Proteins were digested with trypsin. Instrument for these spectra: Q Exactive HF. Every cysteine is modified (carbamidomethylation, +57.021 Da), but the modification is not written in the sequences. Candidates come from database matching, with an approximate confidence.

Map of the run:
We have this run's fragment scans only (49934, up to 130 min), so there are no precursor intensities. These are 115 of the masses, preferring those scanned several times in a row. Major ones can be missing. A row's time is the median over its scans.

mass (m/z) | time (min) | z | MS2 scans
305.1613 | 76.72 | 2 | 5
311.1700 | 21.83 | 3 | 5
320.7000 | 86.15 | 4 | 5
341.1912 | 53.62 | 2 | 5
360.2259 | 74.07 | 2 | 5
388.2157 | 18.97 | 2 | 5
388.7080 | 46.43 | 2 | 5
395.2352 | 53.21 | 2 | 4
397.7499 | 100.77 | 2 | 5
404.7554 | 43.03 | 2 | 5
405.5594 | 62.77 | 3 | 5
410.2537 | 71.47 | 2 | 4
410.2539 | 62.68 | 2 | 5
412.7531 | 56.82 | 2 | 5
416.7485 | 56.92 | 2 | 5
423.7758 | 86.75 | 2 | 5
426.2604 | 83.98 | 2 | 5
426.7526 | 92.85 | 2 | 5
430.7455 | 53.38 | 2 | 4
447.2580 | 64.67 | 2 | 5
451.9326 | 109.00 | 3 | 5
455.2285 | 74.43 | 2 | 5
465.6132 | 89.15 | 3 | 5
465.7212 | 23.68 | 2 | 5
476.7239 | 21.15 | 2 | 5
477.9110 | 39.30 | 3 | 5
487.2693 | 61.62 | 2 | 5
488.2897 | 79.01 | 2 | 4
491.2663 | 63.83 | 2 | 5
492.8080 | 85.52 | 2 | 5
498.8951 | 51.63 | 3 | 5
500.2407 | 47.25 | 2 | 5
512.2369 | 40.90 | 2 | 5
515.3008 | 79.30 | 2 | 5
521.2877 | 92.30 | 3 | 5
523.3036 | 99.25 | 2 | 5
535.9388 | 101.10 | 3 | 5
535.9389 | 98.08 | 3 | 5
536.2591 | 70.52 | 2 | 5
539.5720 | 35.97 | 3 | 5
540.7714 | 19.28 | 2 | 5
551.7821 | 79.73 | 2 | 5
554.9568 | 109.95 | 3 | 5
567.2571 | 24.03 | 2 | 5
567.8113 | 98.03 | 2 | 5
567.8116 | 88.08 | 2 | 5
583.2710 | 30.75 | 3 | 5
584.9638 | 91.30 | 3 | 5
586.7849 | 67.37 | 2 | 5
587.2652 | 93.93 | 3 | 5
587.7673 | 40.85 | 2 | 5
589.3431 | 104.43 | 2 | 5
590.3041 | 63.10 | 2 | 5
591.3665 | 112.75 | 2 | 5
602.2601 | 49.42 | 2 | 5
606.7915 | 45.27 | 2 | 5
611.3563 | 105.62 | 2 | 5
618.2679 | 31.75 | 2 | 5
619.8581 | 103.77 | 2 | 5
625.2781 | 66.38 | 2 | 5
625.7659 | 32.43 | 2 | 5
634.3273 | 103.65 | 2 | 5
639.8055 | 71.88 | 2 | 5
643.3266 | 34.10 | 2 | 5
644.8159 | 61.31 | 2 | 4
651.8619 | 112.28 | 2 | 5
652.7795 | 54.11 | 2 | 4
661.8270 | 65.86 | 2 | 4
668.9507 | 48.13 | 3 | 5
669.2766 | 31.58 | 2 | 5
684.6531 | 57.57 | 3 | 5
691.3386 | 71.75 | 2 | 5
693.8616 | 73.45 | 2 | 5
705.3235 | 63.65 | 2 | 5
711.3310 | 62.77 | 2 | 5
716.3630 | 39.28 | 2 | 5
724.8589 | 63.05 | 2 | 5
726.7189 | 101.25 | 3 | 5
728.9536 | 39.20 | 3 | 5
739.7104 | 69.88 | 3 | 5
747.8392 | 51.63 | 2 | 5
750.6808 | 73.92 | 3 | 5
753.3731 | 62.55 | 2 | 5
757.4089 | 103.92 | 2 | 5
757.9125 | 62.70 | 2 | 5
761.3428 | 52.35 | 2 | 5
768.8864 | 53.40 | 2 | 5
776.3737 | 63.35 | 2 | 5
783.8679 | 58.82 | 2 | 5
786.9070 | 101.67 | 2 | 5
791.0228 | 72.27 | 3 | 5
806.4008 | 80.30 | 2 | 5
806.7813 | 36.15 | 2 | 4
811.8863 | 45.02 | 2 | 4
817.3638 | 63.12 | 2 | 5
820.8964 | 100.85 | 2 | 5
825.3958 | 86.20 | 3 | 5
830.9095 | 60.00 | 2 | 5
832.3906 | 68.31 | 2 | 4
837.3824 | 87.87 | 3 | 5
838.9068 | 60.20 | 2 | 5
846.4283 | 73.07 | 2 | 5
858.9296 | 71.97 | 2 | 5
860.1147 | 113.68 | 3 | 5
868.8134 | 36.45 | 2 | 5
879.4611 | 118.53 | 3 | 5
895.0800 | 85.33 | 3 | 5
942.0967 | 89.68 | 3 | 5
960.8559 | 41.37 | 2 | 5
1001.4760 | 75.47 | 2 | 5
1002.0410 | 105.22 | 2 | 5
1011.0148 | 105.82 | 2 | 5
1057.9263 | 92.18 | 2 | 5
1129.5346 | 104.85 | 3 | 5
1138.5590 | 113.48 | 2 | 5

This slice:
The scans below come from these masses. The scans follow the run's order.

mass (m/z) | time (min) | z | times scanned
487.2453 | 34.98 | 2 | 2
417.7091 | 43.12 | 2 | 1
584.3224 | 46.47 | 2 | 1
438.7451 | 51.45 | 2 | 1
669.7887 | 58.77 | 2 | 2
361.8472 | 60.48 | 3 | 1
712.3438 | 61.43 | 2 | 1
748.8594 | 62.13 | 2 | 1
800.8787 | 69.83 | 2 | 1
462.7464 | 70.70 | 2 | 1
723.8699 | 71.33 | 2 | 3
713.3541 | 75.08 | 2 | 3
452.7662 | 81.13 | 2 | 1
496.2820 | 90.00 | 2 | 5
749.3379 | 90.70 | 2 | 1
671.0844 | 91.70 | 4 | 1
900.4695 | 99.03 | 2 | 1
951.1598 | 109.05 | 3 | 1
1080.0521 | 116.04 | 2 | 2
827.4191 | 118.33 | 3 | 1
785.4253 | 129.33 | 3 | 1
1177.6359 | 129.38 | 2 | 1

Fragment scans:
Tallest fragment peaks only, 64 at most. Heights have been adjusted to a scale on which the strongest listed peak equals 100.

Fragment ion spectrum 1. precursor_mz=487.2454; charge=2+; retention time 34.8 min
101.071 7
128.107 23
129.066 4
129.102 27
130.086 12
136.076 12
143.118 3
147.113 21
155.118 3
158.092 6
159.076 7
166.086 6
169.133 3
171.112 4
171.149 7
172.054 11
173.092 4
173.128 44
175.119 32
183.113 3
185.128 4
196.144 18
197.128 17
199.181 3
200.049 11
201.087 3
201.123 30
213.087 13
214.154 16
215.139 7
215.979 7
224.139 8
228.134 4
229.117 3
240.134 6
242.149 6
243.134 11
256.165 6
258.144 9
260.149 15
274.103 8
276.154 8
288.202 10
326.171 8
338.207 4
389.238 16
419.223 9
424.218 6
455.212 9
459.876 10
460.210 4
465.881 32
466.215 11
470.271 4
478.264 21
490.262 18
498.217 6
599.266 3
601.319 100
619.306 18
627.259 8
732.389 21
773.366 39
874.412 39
Proposed sequence: VTGDPDLEK
Estimated confidence: very strong
Matched peaks:
| m/z | ion |
|---|---|
| 147.113 | y1 |
| 276.154 | y2 |
| 389.238 | y3 |
| 601.319 | y5 |
| 773.366 | y7 |
| 874.412 | y8 |
| 201.123 | b2 |
| 258.144 | b3 |
| 129.102 | y1-H2O |
| 130.086 | y1-NH3 |
| 183.113 | b2-H2O |
| 240.134 | b3-H2O |
| 173.128 | a2 |
| 274.103 | int(TGD) |
| 326.171 | int(PDL) |
| 455.212 | int(PDLE) |

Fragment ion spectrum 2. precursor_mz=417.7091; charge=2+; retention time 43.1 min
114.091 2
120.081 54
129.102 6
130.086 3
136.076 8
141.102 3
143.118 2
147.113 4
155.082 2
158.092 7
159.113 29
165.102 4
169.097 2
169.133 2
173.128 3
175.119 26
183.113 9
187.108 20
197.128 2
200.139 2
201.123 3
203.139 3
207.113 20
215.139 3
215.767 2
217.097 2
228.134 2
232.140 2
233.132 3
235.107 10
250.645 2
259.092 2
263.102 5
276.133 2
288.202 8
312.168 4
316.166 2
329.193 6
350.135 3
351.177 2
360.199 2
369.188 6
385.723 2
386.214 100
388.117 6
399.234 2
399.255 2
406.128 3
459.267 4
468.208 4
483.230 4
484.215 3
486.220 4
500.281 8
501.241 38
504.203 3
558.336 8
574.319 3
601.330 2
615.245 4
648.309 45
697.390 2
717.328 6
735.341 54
Proposed sequence: VSFDGPGR
Estimated confidence: very strong
Matched peaks:
| m/z | ion |
|---|---|
| 175.119 | y1 |
| 232.140 | y2 |
| 329.193 | y3 |
| 386.214 | y4 |
| 501.241 | y5 |
| 648.309 | y6 |
| 735.341 | y7 |
| 187.108 | b2 |
| 158.092 | y1-NH3 |
| 312.168 | y3-NH3 |
| 369.188 | y4-NH3 |
| 483.230 | y5-H2O |
| 484.215 | y5-NH3 |
| 717.328 | y7-H2O |
| 169.097 | b2-H2O |
| 316.166 | b3-H2O |
| 159.113 | a2 |
| 155.082 | int(GP) |
| 207.113 | int(SF-CO) |
| 217.097 | int(SF-H2O) |
| 235.107 | int(SF) |
| 263.102 | int(FD) |
| 350.135 | int(SFD) |
| 120.081 | imm(F) |

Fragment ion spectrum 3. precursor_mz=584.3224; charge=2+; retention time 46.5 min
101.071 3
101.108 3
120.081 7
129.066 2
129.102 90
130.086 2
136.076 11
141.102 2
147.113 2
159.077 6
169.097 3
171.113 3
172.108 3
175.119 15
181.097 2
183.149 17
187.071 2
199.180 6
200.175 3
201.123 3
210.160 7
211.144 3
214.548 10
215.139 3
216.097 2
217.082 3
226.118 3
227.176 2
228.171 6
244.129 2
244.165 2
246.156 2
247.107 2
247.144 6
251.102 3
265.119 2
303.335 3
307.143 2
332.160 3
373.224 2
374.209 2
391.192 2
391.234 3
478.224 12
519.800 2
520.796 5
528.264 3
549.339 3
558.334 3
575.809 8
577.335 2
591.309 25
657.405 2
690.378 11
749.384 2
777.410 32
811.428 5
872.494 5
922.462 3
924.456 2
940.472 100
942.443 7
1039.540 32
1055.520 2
Proposed sequence: KVYSVLSSRE
Estimated confidence: very strong
Matched peaks:
| m/z | ion |
|---|---|
| 391.192 | y3 |
| 478.224 | y4 |
| 591.309 | y5 |
| 690.378 | y6 |
| 777.410 | y7 |
| 940.472 | y8 |
| 1039.540 | y9 |
| 228.171 | b2 |
| 391.234 | b3 |
| 577.335 | b5 |
| 922.462 | y8-H2O |
| 210.160 | b2-H2O |
| 211.144 | b2-NH3 |
| 373.224 | b3-H2O |
| 374.209 | b3-NH3 |
| 101.108 | a1 |
| 200.175 | a2 |
| 549.339 | a5 |
| 575.809 | precursor-NH3++ |
| 201.123 | int(LS) |
| 251.102 | int(YS) |
| 136.076 | imm(Y) |

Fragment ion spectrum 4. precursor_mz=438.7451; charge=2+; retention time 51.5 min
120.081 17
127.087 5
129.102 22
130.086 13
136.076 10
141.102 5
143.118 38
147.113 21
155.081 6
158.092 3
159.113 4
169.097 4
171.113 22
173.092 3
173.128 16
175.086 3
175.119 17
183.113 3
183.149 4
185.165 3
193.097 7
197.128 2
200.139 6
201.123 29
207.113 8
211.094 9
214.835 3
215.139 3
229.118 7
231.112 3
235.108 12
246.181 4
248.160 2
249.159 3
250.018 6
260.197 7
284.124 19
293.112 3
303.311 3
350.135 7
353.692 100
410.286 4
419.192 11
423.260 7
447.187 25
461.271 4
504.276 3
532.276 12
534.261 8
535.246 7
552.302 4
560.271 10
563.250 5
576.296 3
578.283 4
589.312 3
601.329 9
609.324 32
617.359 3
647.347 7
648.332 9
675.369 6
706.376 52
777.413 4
Proposed sequence: VAPGEYLK
Estimated confidence: very strong
Matched peaks:
| m/z | ion |
|---|---|
| 147.113 | y1 |
| 260.197 | y2 |
| 423.260 | y3 |
| 552.302 | y4 |
| 609.324 | y5 |
| 706.376 | y6 |
| 353.692 | y6++ |
| 777.413 | y7 |
| 171.113 | b2 |
| 129.102 | y1-H2O |
| 130.086 | y1-NH3 |
| 143.118 | a2 |
| 127.087 | int(PG-CO) |
| 141.102 | int(AP-CO) |
| 155.081 | int(PG) |
| 169.097 | int(AP) |
| 284.124 | int(PGE) |
| 293.112 | int(EY) |
| 350.135 | int(GEY) |
| 447.187 | int(PGEY) |
| 560.271 | int(PGEYL) |
| 136.076 | imm(Y) |

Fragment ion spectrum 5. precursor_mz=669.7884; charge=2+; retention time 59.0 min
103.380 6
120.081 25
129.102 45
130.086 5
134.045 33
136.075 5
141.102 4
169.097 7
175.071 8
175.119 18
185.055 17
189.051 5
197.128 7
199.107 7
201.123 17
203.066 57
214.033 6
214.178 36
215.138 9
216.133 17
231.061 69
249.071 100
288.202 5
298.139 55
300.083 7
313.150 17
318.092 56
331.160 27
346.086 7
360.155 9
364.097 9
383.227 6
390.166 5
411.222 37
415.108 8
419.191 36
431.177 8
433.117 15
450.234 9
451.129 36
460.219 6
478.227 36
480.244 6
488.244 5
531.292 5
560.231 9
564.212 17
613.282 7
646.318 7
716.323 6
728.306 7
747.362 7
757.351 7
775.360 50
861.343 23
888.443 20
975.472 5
Proposed sequence: SKDFPAEISDDD
Estimated confidence: very strong
Matched peaks:
| m/z | ion |
|---|---|
| 134.045 | y1 |
| 249.071 | y2 |
| 364.097 | y3 |
| 451.129 | y4 |
| 564.212 | y5 |
| 861.343 | y8 |
| 216.133 | b2 |
| 331.160 | b3 |
| 478.227 | b4 |
| 646.318 | b6 |
| 775.360 | b7 |
| 888.443 | b8 |
| 975.472 | b9 |
| 488.244 | b9++ |
| 231.061 | y2-H2O |
| 346.086 | y3-H2O |
| 433.117 | y4-H2O |
| 199.107 | b2-NH3 |
| 313.150 | b3-H2O |
| 460.219 | b4-H2O |
| 757.351 | b7-H2O |
| 450.234 | a4 |
| 747.362 | a7 |
| 141.102 | int(PA-CO) |
| 169.097 | int(PA) |
| 175.071 | int(SD-CO) |
| 185.055 | int(SD-H2O) |
| 201.123 | int(IS) |
| 203.066 | int(SD) |
| 298.139 | int(PAE) |
| 300.083 | int(SDD-H2O) |
| 318.092 | int(SDD) |
| 360.155 | int(DFP) |
| 411.222 | int(PAEI) |
| 431.177 | int(ISDD) |
| 613.282 | int(PAEISD) |
| 120.081 | imm(F) |

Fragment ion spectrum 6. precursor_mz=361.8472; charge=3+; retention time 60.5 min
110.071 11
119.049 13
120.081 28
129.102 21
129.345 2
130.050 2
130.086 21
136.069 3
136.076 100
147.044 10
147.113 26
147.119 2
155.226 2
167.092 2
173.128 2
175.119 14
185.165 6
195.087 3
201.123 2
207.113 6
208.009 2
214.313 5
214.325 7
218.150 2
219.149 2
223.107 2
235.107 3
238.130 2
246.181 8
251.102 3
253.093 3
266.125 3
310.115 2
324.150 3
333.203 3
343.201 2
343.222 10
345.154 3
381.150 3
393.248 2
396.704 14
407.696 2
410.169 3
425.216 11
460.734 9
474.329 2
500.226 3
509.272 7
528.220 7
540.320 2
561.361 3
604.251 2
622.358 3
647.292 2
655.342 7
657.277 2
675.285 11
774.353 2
Proposed sequence: YAGHDFFVK
Estimated confidence: very strong
Matched peaks:
| m/z | ion |
|---|---|
| 147.113 | y1 |
| 246.181 | y2 |
| 393.248 | y3 |
| 540.320 | y4 |
| 655.342 | y5 |
| 396.704 | y6++ |
| 425.216 | y7++ |
| 460.734 | y8++ |
| 235.107 | b2 |
| 129.102 | y1-H2O |
| 130.086 | y1-NH3 |
| 207.113 | a2 |
| 167.092 | int(GH-CO) |
| 195.087 | int(GH) |
| 253.093 | int(HD) |
| 266.125 | int(AGH) |
| 310.115 | int(GHD) |
| 381.150 | int(AGHD) |
| 410.169 | int(DFF) |
| 110.071 | imm(H) |
| 120.081 | imm(F) |
| 136.076 | imm(Y) |

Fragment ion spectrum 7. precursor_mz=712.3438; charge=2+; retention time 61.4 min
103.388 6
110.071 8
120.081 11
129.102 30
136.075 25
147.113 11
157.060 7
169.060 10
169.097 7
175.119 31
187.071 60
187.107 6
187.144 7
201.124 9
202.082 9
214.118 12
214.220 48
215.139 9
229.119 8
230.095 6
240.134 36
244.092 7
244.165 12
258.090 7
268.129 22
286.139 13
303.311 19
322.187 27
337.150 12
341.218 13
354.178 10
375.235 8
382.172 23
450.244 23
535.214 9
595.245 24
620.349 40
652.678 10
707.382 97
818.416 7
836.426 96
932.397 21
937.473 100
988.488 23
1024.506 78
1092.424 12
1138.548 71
Proposed sequence: EGVNSTESGLQFR
Estimated confidence: very strong
Matched peaks:
| m/z | ion |
|---|---|
| 175.119 | y1 |
| 322.187 | y2 |
| 450.244 | y3 |
| 620.349 | y5 |
| 707.382 | y6 |
| 836.426 | y7 |
| 937.473 | y8 |
| 1024.506 | y9 |
| 1138.548 | y10 |
| 187.071 | b2 |
| 286.139 | b3 |
| 818.416 | y7-H2O |
| 169.060 | b2-H2O |
| 268.129 | b3-H2O |
| 382.172 | b4-H2O |
| 202.082 | int(NS) |
| 214.118 | int(VN) |
| 120.081 | imm(F) |

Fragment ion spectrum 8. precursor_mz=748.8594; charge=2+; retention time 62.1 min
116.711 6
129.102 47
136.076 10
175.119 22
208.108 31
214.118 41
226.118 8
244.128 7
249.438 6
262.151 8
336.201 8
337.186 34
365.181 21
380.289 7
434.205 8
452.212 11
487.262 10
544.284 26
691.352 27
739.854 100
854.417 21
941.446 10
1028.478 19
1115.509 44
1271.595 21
Proposed sequence: QPGVSSSYFGPGASR
Estimated confidence: very strong
Matched peaks:
| m/z | ion |
|---|---|
| 175.119 | y1 |
| 262.151 | y2 |
| 487.262 | y5 |
| 544.284 | y6 |
| 691.352 | y7 |
| 854.417 | y8 |
| 941.446 | y9 |
| 1028.478 | y10 |
| 1115.509 | y11 |
| 1271.595 | y13 |
| 226.118 | b2 |
| 208.108 | b2-H2O |
| 365.181 | b4-NH3 |
| 452.212 | b5-NH3 |
| 739.854 | precursor-H2O++ |
| 244.128 | int(GVS) |
| 136.076 | imm(Y) |

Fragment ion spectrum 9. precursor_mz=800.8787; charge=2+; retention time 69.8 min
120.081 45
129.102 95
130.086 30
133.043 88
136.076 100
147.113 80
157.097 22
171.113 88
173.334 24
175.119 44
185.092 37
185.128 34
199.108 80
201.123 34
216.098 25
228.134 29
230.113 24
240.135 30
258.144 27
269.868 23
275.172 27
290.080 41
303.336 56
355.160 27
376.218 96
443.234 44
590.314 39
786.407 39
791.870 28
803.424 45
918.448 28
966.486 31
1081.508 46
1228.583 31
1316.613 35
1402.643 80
Proposed sequence: TPSSFDYNVDVTQK
Estimated confidence: very strong
Matched peaks:
| m/z | ion |
|---|---|
| 147.113 | y1 |
| 275.172 | y2 |
| 376.218 | y3 |
| 590.314 | y5 |
| 803.424 | y7 |
| 966.486 | y8 |
| 1081.508 | y9 |
| 1228.583 | y10 |
| 1402.643 | y12 |
| 199.108 | b2 |
| 129.102 | y1-H2O |
| 130.086 | y1-NH3 |
| 355.160 | b4-H2O |
| 171.113 | a2 |
| 258.144 | a3 |
| 791.870 | precursor-H2O++ |
| 157.097 | int(PS-CO) |
| 185.092 | int(PS) |
| 201.123 | int(VT) |
| 230.113 | int(TQ) |
| 120.081 | imm(F) |
| 136.076 | imm(Y) |

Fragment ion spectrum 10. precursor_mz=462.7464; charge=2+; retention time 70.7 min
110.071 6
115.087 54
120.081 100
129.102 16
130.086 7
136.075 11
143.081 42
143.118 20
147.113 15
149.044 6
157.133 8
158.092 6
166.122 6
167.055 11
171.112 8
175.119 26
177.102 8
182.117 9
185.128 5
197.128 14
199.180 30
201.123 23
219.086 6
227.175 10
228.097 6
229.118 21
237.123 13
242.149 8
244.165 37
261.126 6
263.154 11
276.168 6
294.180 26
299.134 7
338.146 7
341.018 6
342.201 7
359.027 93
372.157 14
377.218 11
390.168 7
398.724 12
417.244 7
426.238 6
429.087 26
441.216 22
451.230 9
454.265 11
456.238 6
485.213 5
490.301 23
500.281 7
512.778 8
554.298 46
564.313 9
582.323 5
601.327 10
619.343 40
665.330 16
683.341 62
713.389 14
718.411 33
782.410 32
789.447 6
Proposed sequence: AAVELM[Oxidation]FK
Estimated confidence: very strong
Matched peaks:
| m/z | ion |
|---|---|
| 147.113 | y1 |
| 294.180 | y2 |
| 441.216 | y3 |
| 554.298 | y4 |
| 683.341 | y5 |
| 782.410 | y6 |
| 143.081 | b2 |
| 242.149 | b3 |
| 129.102 | y1-H2O |
| 130.086 | y1-NH3 |
| 276.168 | y2-H2O |
| 377.218 | y3-CH4SO |
| 490.301 | y4-CH4SO |
| 619.343 | y5-CH4SO |
| 665.330 | y5-H2O |
| 718.411 | y6-CH4SO |
| 789.447 | y7-CH4SO |
| 115.087 | a2 |
| 342.201 | int(VEL) |
| 372.157 | int(ELM[Oxidation]-H2O) |
| 390.168 | int(ELM[Oxidation]) |
| 120.081 | imm(F) |

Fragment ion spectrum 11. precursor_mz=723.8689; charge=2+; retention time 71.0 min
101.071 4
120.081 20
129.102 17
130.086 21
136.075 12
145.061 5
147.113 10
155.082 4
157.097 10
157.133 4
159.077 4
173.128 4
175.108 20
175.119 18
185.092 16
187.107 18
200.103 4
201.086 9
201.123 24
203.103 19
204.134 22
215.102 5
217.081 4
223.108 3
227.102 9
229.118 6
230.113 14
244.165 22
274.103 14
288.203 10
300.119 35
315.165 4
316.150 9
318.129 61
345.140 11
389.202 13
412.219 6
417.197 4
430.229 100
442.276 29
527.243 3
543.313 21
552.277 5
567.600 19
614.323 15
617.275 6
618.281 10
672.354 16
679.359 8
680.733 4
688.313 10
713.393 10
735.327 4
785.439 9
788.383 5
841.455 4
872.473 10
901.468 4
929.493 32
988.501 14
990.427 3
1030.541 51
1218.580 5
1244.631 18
Proposed sequence: TTDVTGSIELPEGK
Estimated confidence: very strong
Matched peaks:
| m/z | ion |
|---|---|
| 147.113 | y1 |
| 204.134 | y2 |
| 430.229 | y4 |
| 543.313 | y5 |
| 672.354 | y6 |
| 785.439 | y7 |
| 872.473 | y8 |
| 929.493 | y9 |
| 1030.541 | y10 |
| 1244.631 | y12 |
| 203.103 | b2 |
| 318.129 | b3 |
| 417.197 | b4 |
| 129.102 | y1-H2O |
| 130.086 | y1-NH3 |
| 187.107 | y2-NH3 |
| 315.165 | y3-H2O |
| 316.150 | y3-NH3 |
| 412.219 | y4-H2O |
| 185.092 | b2-H2O |
| 300.119 | b3-H2O |
| 175.108 | a2 |
| 389.202 | a4 |
| 145.061 | int(GS) |
| 159.077 | int(TG) |
| 173.128 | int(VT-CO) |
| 201.123 | int(VT) |
| 215.102 | int(DV) |
| 217.081 | int(TD) |
| 227.102 | int(PE) |
Apparently also in the isolation window: VEDDFQVGDPVAR (2+, m/z 723.85): y1 175.119, b2 229.118, y4 442.276, y6 614.323, y7 713.393, y8 841.455, y11 1218.580

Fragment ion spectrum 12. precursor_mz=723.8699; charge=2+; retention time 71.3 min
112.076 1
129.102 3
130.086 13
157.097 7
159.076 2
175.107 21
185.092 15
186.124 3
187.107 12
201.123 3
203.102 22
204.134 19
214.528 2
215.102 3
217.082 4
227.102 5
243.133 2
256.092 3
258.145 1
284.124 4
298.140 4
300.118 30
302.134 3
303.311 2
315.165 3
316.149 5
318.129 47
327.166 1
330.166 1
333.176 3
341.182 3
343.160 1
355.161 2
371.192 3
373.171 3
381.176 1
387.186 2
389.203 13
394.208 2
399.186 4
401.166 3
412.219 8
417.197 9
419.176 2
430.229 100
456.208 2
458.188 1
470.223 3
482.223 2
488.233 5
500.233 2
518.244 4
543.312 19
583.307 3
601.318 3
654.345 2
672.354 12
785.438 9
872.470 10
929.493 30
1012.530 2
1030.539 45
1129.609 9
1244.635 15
Same precursor as scan 11 and at about the same time. The peaks in common include scan 11's y4, y5, y6, y7, y8, y9, y10 and y12.
Proposed sequence: TTDVTGSIELPEGK
Estimated confidence: very strong
Matched peaks:
| m/z | ion |
|---|---|
| 204.134 | y2 |
| 333.176 | y3 |
| 430.229 | y4 |
| 543.312 | y5 |
| 672.354 | y6 |
| 785.438 | y7 |
| 872.470 | y8 |
| 929.493 | y9 |
| 1030.539 | y10 |
| 1129.609 | y11 |
| 1244.635 | y12 |
| 203.102 | b2 |
| 318.129 | b3 |
| 417.197 | b4 |
| 518.244 | b5 |
| 129.102 | y1-H2O |
| 130.086 | y1-NH3 |
| 186.124 | y2-H2O |
| 187.107 | y2-NH3 |
| 315.165 | y3-H2O |
| 316.149 | y3-NH3 |
| 412.219 | y4-H2O |
| 654.345 | y6-H2O |
| 1012.530 | y10-H2O |
| 185.092 | b2-H2O |
| 300.118 | b3-H2O |
| 399.186 | b4-H2O |
| 500.233 | b5-H2O |
| 175.107 | a2 |
| 389.203 | a4 |
| 159.076 | int(TG) |
| 201.123 | int(VT) |
| 215.102 | int(DV) |
| 217.082 | int(TD) |
| 227.102 | int(PE) |
| 243.133 | int(IE) |
| 258.145 | int(VTG) |
| 284.124 | int(PEG) |
| 330.166 | int(SIE) |
| 373.171 | int(DVTG) |
| 387.186 | int(GSIE) |

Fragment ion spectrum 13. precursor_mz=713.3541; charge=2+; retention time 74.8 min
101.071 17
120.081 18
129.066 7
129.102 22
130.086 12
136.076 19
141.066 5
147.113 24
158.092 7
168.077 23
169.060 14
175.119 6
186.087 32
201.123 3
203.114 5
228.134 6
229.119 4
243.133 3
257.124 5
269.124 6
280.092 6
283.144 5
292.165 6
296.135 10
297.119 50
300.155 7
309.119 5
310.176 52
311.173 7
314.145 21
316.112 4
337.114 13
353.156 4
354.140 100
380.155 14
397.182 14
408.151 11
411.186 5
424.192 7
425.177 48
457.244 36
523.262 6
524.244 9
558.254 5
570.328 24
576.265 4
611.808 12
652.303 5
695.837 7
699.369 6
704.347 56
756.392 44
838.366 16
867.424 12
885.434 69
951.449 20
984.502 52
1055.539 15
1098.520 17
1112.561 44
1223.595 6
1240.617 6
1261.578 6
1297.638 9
Proposed sequence: QGQGAVEGELFYK
Estimated confidence: very strong
Matched peaks:
| m/z | ion |
|---|---|
| 147.113 | y1 |
| 310.176 | y2 |
| 457.244 | y3 |
| 570.328 | y4 |
| 699.369 | y5 |
| 756.392 | y6 |
| 885.434 | y7 |
| 984.502 | y8 |
| 1055.539 | y9 |
| 1112.561 | y10 |
| 1240.617 | y11 |
| 1297.638 | y12 |
| 186.087 | b2 |
| 314.145 | b3 |
| 129.102 | y1-H2O |
| 130.086 | y1-NH3 |
| 292.165 | y2-H2O |
| 867.424 | y7-H2O |
| 1223.595 | y11-NH3 |
| 611.808 | y11-H2O++ |
| 168.077 | b2-H2O |
| 169.060 | b2-NH3 |
| 296.135 | b3-H2O |
| 297.119 | b3-NH3 |
| 353.156 | b4-H2O |
| 354.140 | b4-NH3 |
| 424.192 | b5-H2O |
| 425.177 | b5-NH3 |
| 523.262 | b6-H2O |
| 524.244 | b6-NH3 |
| 652.303 | b7-H2O |
| 838.366 | b9-H2O |
| 951.449 | b10-H2O |
| 1098.520 | b11-H2O |
| 1261.578 | b12-H2O |
| 101.071 | a1 |
| 158.092 | a2 |
| 704.347 | precursor-H2O++ |
| 129.066 | int(GA) |
| 201.123 | int(VE-CO) |
| 228.134 | int(GAV) |
| 229.119 | int(VE) |
| 243.133 | int(EL) |
| 257.124 | int(QGA) |
| 300.155 | int(AVE) |
| 316.112 | int(EGE) |
| 120.081 | imm(F) |
| 136.076 | imm(Y) |

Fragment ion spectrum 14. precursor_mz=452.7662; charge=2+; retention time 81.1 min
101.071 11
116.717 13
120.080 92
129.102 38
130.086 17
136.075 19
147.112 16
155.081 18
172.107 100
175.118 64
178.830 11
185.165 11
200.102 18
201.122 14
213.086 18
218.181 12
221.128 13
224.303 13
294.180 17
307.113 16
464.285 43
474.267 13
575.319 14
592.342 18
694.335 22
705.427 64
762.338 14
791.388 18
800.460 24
Proposed sequence: QAIGAVAFK
Estimated confidence: strong
Matched peaks:
| m/z | ion |
|---|---|
| 147.112 | y1 |
| 294.180 | y2 |
| 464.285 | y4 |
| 592.342 | y6 |
| 705.427 | y7 |
| 200.102 | b2 |
| 129.102 | y1-H2O |
| 130.086 | y1-NH3 |
| 575.319 | y6-NH3 |
| 101.071 | a1 |
| 172.107 | a2 |
| 120.080 | imm(F) |

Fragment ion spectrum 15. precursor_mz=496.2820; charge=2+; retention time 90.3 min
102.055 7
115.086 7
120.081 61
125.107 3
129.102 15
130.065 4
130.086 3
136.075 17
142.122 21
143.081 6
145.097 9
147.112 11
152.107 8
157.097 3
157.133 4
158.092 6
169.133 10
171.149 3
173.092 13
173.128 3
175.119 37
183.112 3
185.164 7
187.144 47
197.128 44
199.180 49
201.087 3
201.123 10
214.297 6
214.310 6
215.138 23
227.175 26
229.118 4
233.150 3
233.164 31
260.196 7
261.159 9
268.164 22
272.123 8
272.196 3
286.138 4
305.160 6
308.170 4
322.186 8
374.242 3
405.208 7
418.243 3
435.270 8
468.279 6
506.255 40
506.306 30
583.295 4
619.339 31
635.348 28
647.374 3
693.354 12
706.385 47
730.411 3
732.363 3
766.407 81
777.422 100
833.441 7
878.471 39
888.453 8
Proposed sequence: LTAAEALFR
Estimated confidence: very strong
Matched peaks:
| m/z | ion |
|---|---|
| 175.119 | y1 |
| 322.186 | y2 |
| 435.270 | y3 |
| 506.306 | y4 |
| 635.348 | y5 |
| 706.385 | y6 |
| 777.422 | y7 |
| 878.471 | y8 |
| 215.138 | b2 |
| 158.092 | y1-NH3 |
| 305.160 | y2-NH3 |
| 418.243 | y3-NH3 |
| 197.128 | b2-H2O |
| 268.164 | b3-H2O |
| 187.144 | a2 |
| 115.086 | int(AA-CO) |
| 143.081 | int(AA) |
| 145.097 | int(TA-CO) |
| 173.092 | int(TA) |
| 201.087 | int(AE) |
| 233.164 | int(LF-CO) |
| 261.159 | int(LF) |
| 272.123 | int(AAE) |
| 102.055 | imm(E) |
| 120.081 | imm(F) |

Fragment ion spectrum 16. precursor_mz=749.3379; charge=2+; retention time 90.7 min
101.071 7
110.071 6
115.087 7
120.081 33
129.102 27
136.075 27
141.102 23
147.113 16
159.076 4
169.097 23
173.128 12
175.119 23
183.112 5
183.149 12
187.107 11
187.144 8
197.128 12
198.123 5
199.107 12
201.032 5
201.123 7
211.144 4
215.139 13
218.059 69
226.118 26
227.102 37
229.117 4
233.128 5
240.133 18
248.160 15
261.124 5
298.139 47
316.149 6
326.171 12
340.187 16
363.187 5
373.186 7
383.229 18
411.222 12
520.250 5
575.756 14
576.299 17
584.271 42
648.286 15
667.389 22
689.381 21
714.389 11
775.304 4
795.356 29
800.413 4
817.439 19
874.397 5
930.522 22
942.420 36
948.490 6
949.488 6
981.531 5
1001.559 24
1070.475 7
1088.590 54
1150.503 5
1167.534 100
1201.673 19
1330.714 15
Proposed sequence: GCIPQFFCAQNR
Estimated confidence: very strong
Matched peaks:
| m/z | ion |
|---|---|
| 175.119 | y1 |
| 648.286 | y5 |
| 795.356 | y6 |
| 942.420 | y7 |
| 1070.475 | y8 |
| 1167.534 | y9 |
| 584.271 | y9++ |
| 218.059 | b2 |
| 1150.503 | y9-NH3 |
| 575.756 | y9-NH3++ |
| 373.186 | int(PQF) |
| 520.250 | int(PQFF) |
| 101.071 | imm(Q) |
| 120.081 | imm(F) |
Apparently also in the isolation window: APEISALQINVDTK (2+, m/z 749.91): y1 147.113, b2 169.097, y2 248.160, b3 298.139, y3 363.187, b4 411.222, y5 576.299, y6 689.381, y7 817.439, y8 930.522, y9 1001.559, y10 1088.590, y11 1201.673, y12 1330.714

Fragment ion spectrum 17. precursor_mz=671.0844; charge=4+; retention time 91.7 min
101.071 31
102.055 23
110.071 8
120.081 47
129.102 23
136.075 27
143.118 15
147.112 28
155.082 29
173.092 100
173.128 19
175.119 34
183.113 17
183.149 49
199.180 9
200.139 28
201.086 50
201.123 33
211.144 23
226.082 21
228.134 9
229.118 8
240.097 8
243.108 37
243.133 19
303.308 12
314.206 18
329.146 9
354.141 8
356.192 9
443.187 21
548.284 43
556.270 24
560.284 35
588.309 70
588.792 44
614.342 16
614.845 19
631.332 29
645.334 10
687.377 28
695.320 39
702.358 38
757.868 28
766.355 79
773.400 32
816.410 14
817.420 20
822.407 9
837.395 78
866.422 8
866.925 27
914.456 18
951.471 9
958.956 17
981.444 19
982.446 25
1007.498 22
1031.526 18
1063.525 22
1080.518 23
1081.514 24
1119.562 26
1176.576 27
Proposed sequence: AEQNLPIFIHSHDTAGLAAM[Oxidation]CQLK
Estimated confidence: strong
Matched peaks:
| m/z | ion |
|---|---|
| 147.112 | y1 |
| 548.284 | y4 |
| 695.320 | y5 |
| 766.355 | y6 |
| 837.395 | y7 |
| 1007.498 | y9 |
| 1063.525 | y19++ |
| 201.086 | b2 |
| 329.146 | b3 |
| 443.187 | b4 |
| 556.270 | b5 |
| 866.422 | b16++ |
| 129.102 | y1-H2O |
| 702.358 | y6-CH4SO |
| 773.400 | y7-CH4SO |
| 1031.526 | y19-CH4SO++ |
| 914.456 | b17-NH3++ |
| 173.092 | a2 |
| 354.141 | int(HDT) |
| 356.192 | int(QNL) |
| 101.071 | imm(Q) |
| 102.055 | imm(E) |
| 110.071 | imm(H) |
| 120.081 | imm(F) |

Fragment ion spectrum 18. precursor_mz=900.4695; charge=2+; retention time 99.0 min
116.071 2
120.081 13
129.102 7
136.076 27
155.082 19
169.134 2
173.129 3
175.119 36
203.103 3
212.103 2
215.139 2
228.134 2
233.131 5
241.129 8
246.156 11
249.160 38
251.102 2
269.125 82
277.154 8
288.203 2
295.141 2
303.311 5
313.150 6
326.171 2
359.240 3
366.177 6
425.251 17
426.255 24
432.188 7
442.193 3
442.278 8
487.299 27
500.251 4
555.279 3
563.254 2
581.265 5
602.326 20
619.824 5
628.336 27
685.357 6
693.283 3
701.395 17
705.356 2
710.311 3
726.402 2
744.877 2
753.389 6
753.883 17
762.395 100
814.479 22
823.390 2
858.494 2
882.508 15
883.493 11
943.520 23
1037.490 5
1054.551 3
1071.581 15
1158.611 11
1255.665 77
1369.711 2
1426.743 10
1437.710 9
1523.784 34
Proposed sequence: YIPGNPSQELVDQLAR
Estimated confidence: very strong
Matched peaks:
| m/z | ion |
|---|---|
| 175.119 | y1 |
| 246.156 | y2 |
| 359.240 | y3 |
| 487.299 | y4 |
| 602.326 | y5 |
| 701.395 | y6 |
| 814.479 | y7 |
| 943.520 | y8 |
| 1071.581 | y9 |
| 1158.611 | y10 |
| 1255.665 | y11 |
| 628.336 | y11++ |
| 1369.711 | y12 |
| 685.357 | y12++ |
| 1523.784 | y14 |
| 762.395 | y14++ |
| 277.154 | b2 |
| 1054.551 | y9-NH3 |
| 619.824 | y11-NH3++ |
| 705.356 | y13-NH3++ |
| 753.389 | y14-H2O++ |
| 753.883 | y14-NH3++ |
| 249.160 | a2 |
| 155.082 | int(PG) |
| 212.103 | int(NP) |
| 269.125 | int(PGN) |
| 295.141 | int(PSQ-H2O) |
| 313.150 | int(PSQ) |
| 366.177 | int(PGNP) |
| 442.193 | int(PSQE) |
| 555.279 | int(PSQEL) |
| 581.265 | int(PGNPSQ) |
| 136.076 | imm(Y) |

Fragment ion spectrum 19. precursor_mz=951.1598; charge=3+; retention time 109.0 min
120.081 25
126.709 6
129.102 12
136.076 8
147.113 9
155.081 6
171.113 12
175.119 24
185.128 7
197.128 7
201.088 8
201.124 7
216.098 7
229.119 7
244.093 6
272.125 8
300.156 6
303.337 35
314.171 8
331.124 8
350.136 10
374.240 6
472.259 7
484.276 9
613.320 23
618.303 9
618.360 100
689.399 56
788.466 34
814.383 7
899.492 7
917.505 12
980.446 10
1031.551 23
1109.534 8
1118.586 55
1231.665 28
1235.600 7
Proposed sequence: VAEALEYGM[Oxidation]VGVNTGLISNEVAPFGGIK
Estimated confidence: very strong
Matched peaks:
| m/z | ion |
|---|---|
| 147.113 | y1 |
| 374.240 | y4 |
| 618.360 | y6 |
| 689.399 | y7 |
| 788.466 | y8 |
| 917.505 | y9 |
| 1031.551 | y10 |
| 1118.586 | y11 |
| 1231.665 | y12 |
| 171.113 | b2 |
| 300.156 | b3 |
| 484.276 | b5 |
| 613.320 | b6 |
| 980.446 | b9 |
| 1235.600 | b12 |
| 129.102 | y1-H2O |
| 899.492 | y9-H2O |
| 185.128 | int(AL) |
| 201.088 | int(AE) |
| 201.124 | int(IS) |
| 216.098 | int(NT) |
| 229.119 | int(EV) |
| 244.093 | int(NE) |
| 272.125 | int(AEA) |
| 314.171 | int(EAL) |
| 331.124 | int(SNE) |
| 350.136 | int(EYG) |
| 120.081 | imm(F) |
| 136.076 | imm(Y) |

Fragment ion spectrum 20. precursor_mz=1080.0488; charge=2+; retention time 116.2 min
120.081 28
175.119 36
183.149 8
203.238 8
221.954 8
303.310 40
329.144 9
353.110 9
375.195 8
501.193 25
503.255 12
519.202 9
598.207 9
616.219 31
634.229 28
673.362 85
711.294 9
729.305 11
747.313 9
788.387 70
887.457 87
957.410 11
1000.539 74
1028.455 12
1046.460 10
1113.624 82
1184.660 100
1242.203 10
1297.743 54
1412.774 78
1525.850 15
Proposed sequence: SGTTGDDIDLALLVDGLQAER
Estimated confidence: very strong
Matched peaks:
| m/z | ion |
|---|---|
| 175.119 | y1 |
| 375.195 | y3 |
| 503.255 | y4 |
| 673.362 | y6 |
| 788.387 | y7 |
| 887.457 | y8 |
| 1000.539 | y9 |
| 1113.624 | y10 |
| 1184.660 | y11 |
| 1297.743 | y12 |
| 1412.774 | y13 |
| 1525.850 | y14 |
| 519.202 | b6 |
| 634.229 | b7 |
| 747.313 | b8 |
| 1046.460 | b11 |
| 329.144 | b4-H2O |
| 501.193 | b6-H2O |
| 616.219 | b7-H2O |
| 729.305 | b8-H2O |
| 957.410 | b10-H2O |
| 1028.455 | b11-H2O |

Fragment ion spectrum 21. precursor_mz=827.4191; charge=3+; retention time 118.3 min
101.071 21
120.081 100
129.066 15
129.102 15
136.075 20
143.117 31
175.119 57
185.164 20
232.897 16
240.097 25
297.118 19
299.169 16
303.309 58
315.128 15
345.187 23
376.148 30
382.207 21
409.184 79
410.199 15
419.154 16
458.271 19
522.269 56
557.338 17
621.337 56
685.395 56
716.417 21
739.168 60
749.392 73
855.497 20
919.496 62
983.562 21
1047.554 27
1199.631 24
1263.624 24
Proposed sequence: EQGINSVFTQLSEQGIQVLSM[Oxidation]R
Estimated confidence: strong
Matched peaks:
| m/z | ion |
|---|---|
| 175.119 | y1 |
| 409.184 | y3 |
| 522.269 | y4 |
| 621.337 | y5 |
| 749.392 | y6 |
| 919.496 | y8 |
| 1047.554 | y9 |
| 1263.624 | y11 |
| 315.128 | b3 |
| 345.187 | y3-CH4SO |
| 458.271 | y4-CH4SO |
| 557.338 | y5-CH4SO |
| 685.395 | y6-CH4SO |
| 855.497 | y8-CH4SO |
| 983.562 | y9-CH4SO |
| 1199.631 | y11-CH4SO |
| 240.097 | b2-H2O |
| 297.118 | b3-H2O |
| 410.199 | b4-H2O |
| 299.169 | int(QGI) |
| 101.071 | imm(Q) |
| 120.081 | imm(F) |

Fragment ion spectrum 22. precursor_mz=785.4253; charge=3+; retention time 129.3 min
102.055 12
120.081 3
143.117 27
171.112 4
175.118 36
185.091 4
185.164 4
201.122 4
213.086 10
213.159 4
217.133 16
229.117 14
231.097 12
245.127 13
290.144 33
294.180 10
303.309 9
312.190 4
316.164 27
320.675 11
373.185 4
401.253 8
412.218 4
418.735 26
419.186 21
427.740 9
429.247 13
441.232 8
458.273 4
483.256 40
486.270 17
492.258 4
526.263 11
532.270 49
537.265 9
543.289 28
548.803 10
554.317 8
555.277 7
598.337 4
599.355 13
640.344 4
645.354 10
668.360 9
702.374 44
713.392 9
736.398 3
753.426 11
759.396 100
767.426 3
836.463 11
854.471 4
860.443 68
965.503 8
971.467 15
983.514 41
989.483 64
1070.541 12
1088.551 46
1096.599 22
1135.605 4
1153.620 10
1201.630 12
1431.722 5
Proposed sequence: no reliable match

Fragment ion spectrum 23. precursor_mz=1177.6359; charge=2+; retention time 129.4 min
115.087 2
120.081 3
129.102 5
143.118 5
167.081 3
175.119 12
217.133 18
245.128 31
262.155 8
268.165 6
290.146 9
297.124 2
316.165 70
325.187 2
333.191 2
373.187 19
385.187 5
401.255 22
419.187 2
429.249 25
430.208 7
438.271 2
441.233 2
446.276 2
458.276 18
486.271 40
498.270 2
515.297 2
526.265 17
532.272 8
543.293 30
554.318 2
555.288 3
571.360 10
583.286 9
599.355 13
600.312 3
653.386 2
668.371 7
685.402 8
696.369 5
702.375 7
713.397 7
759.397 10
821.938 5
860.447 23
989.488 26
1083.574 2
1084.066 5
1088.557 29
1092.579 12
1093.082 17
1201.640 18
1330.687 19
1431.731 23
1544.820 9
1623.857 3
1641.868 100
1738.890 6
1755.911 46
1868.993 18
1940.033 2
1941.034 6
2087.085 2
Proposed sequence: no confident match

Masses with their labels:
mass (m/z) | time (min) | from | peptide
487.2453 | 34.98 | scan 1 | VTGDPDLEK
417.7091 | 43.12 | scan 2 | VSFDGPGR
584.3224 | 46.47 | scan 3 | KVYSVLSSRE
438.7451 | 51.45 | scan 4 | VAPGEYLK
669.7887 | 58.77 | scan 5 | SKDFPAEISDDD
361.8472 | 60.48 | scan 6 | YAGHDFFVK
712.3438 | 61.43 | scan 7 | EGVNSTESGLQFR
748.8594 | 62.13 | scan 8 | QPGVSSSYFGPGASR
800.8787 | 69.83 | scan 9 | TPSSFDYNVDVTQK
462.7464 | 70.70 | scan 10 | AAVELM[Oxidation]FK
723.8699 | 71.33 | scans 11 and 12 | TTDVTGSIELPEGK
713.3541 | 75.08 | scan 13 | QGQGAVEGELFYK
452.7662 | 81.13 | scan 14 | QAIGAVAFK
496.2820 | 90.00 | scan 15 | LTAAEALFR
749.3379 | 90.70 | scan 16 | GCIPQFFCAQNR
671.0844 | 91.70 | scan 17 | AEQNLPIFIHSHDTAGLAAM[Oxidation]CQLK
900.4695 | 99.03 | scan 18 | YIPGNPSQELVDQLAR
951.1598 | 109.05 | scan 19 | VAEALEYGM[Oxidation]VGVNTGLISNEVAPFGGIK
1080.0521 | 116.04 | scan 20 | SGTTGDDIDLALLVDGLQAER
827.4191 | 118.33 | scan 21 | EQGINSVFTQLSEQGIQVLSM[Oxidation]R
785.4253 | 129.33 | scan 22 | unassigned
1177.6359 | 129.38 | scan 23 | unassigned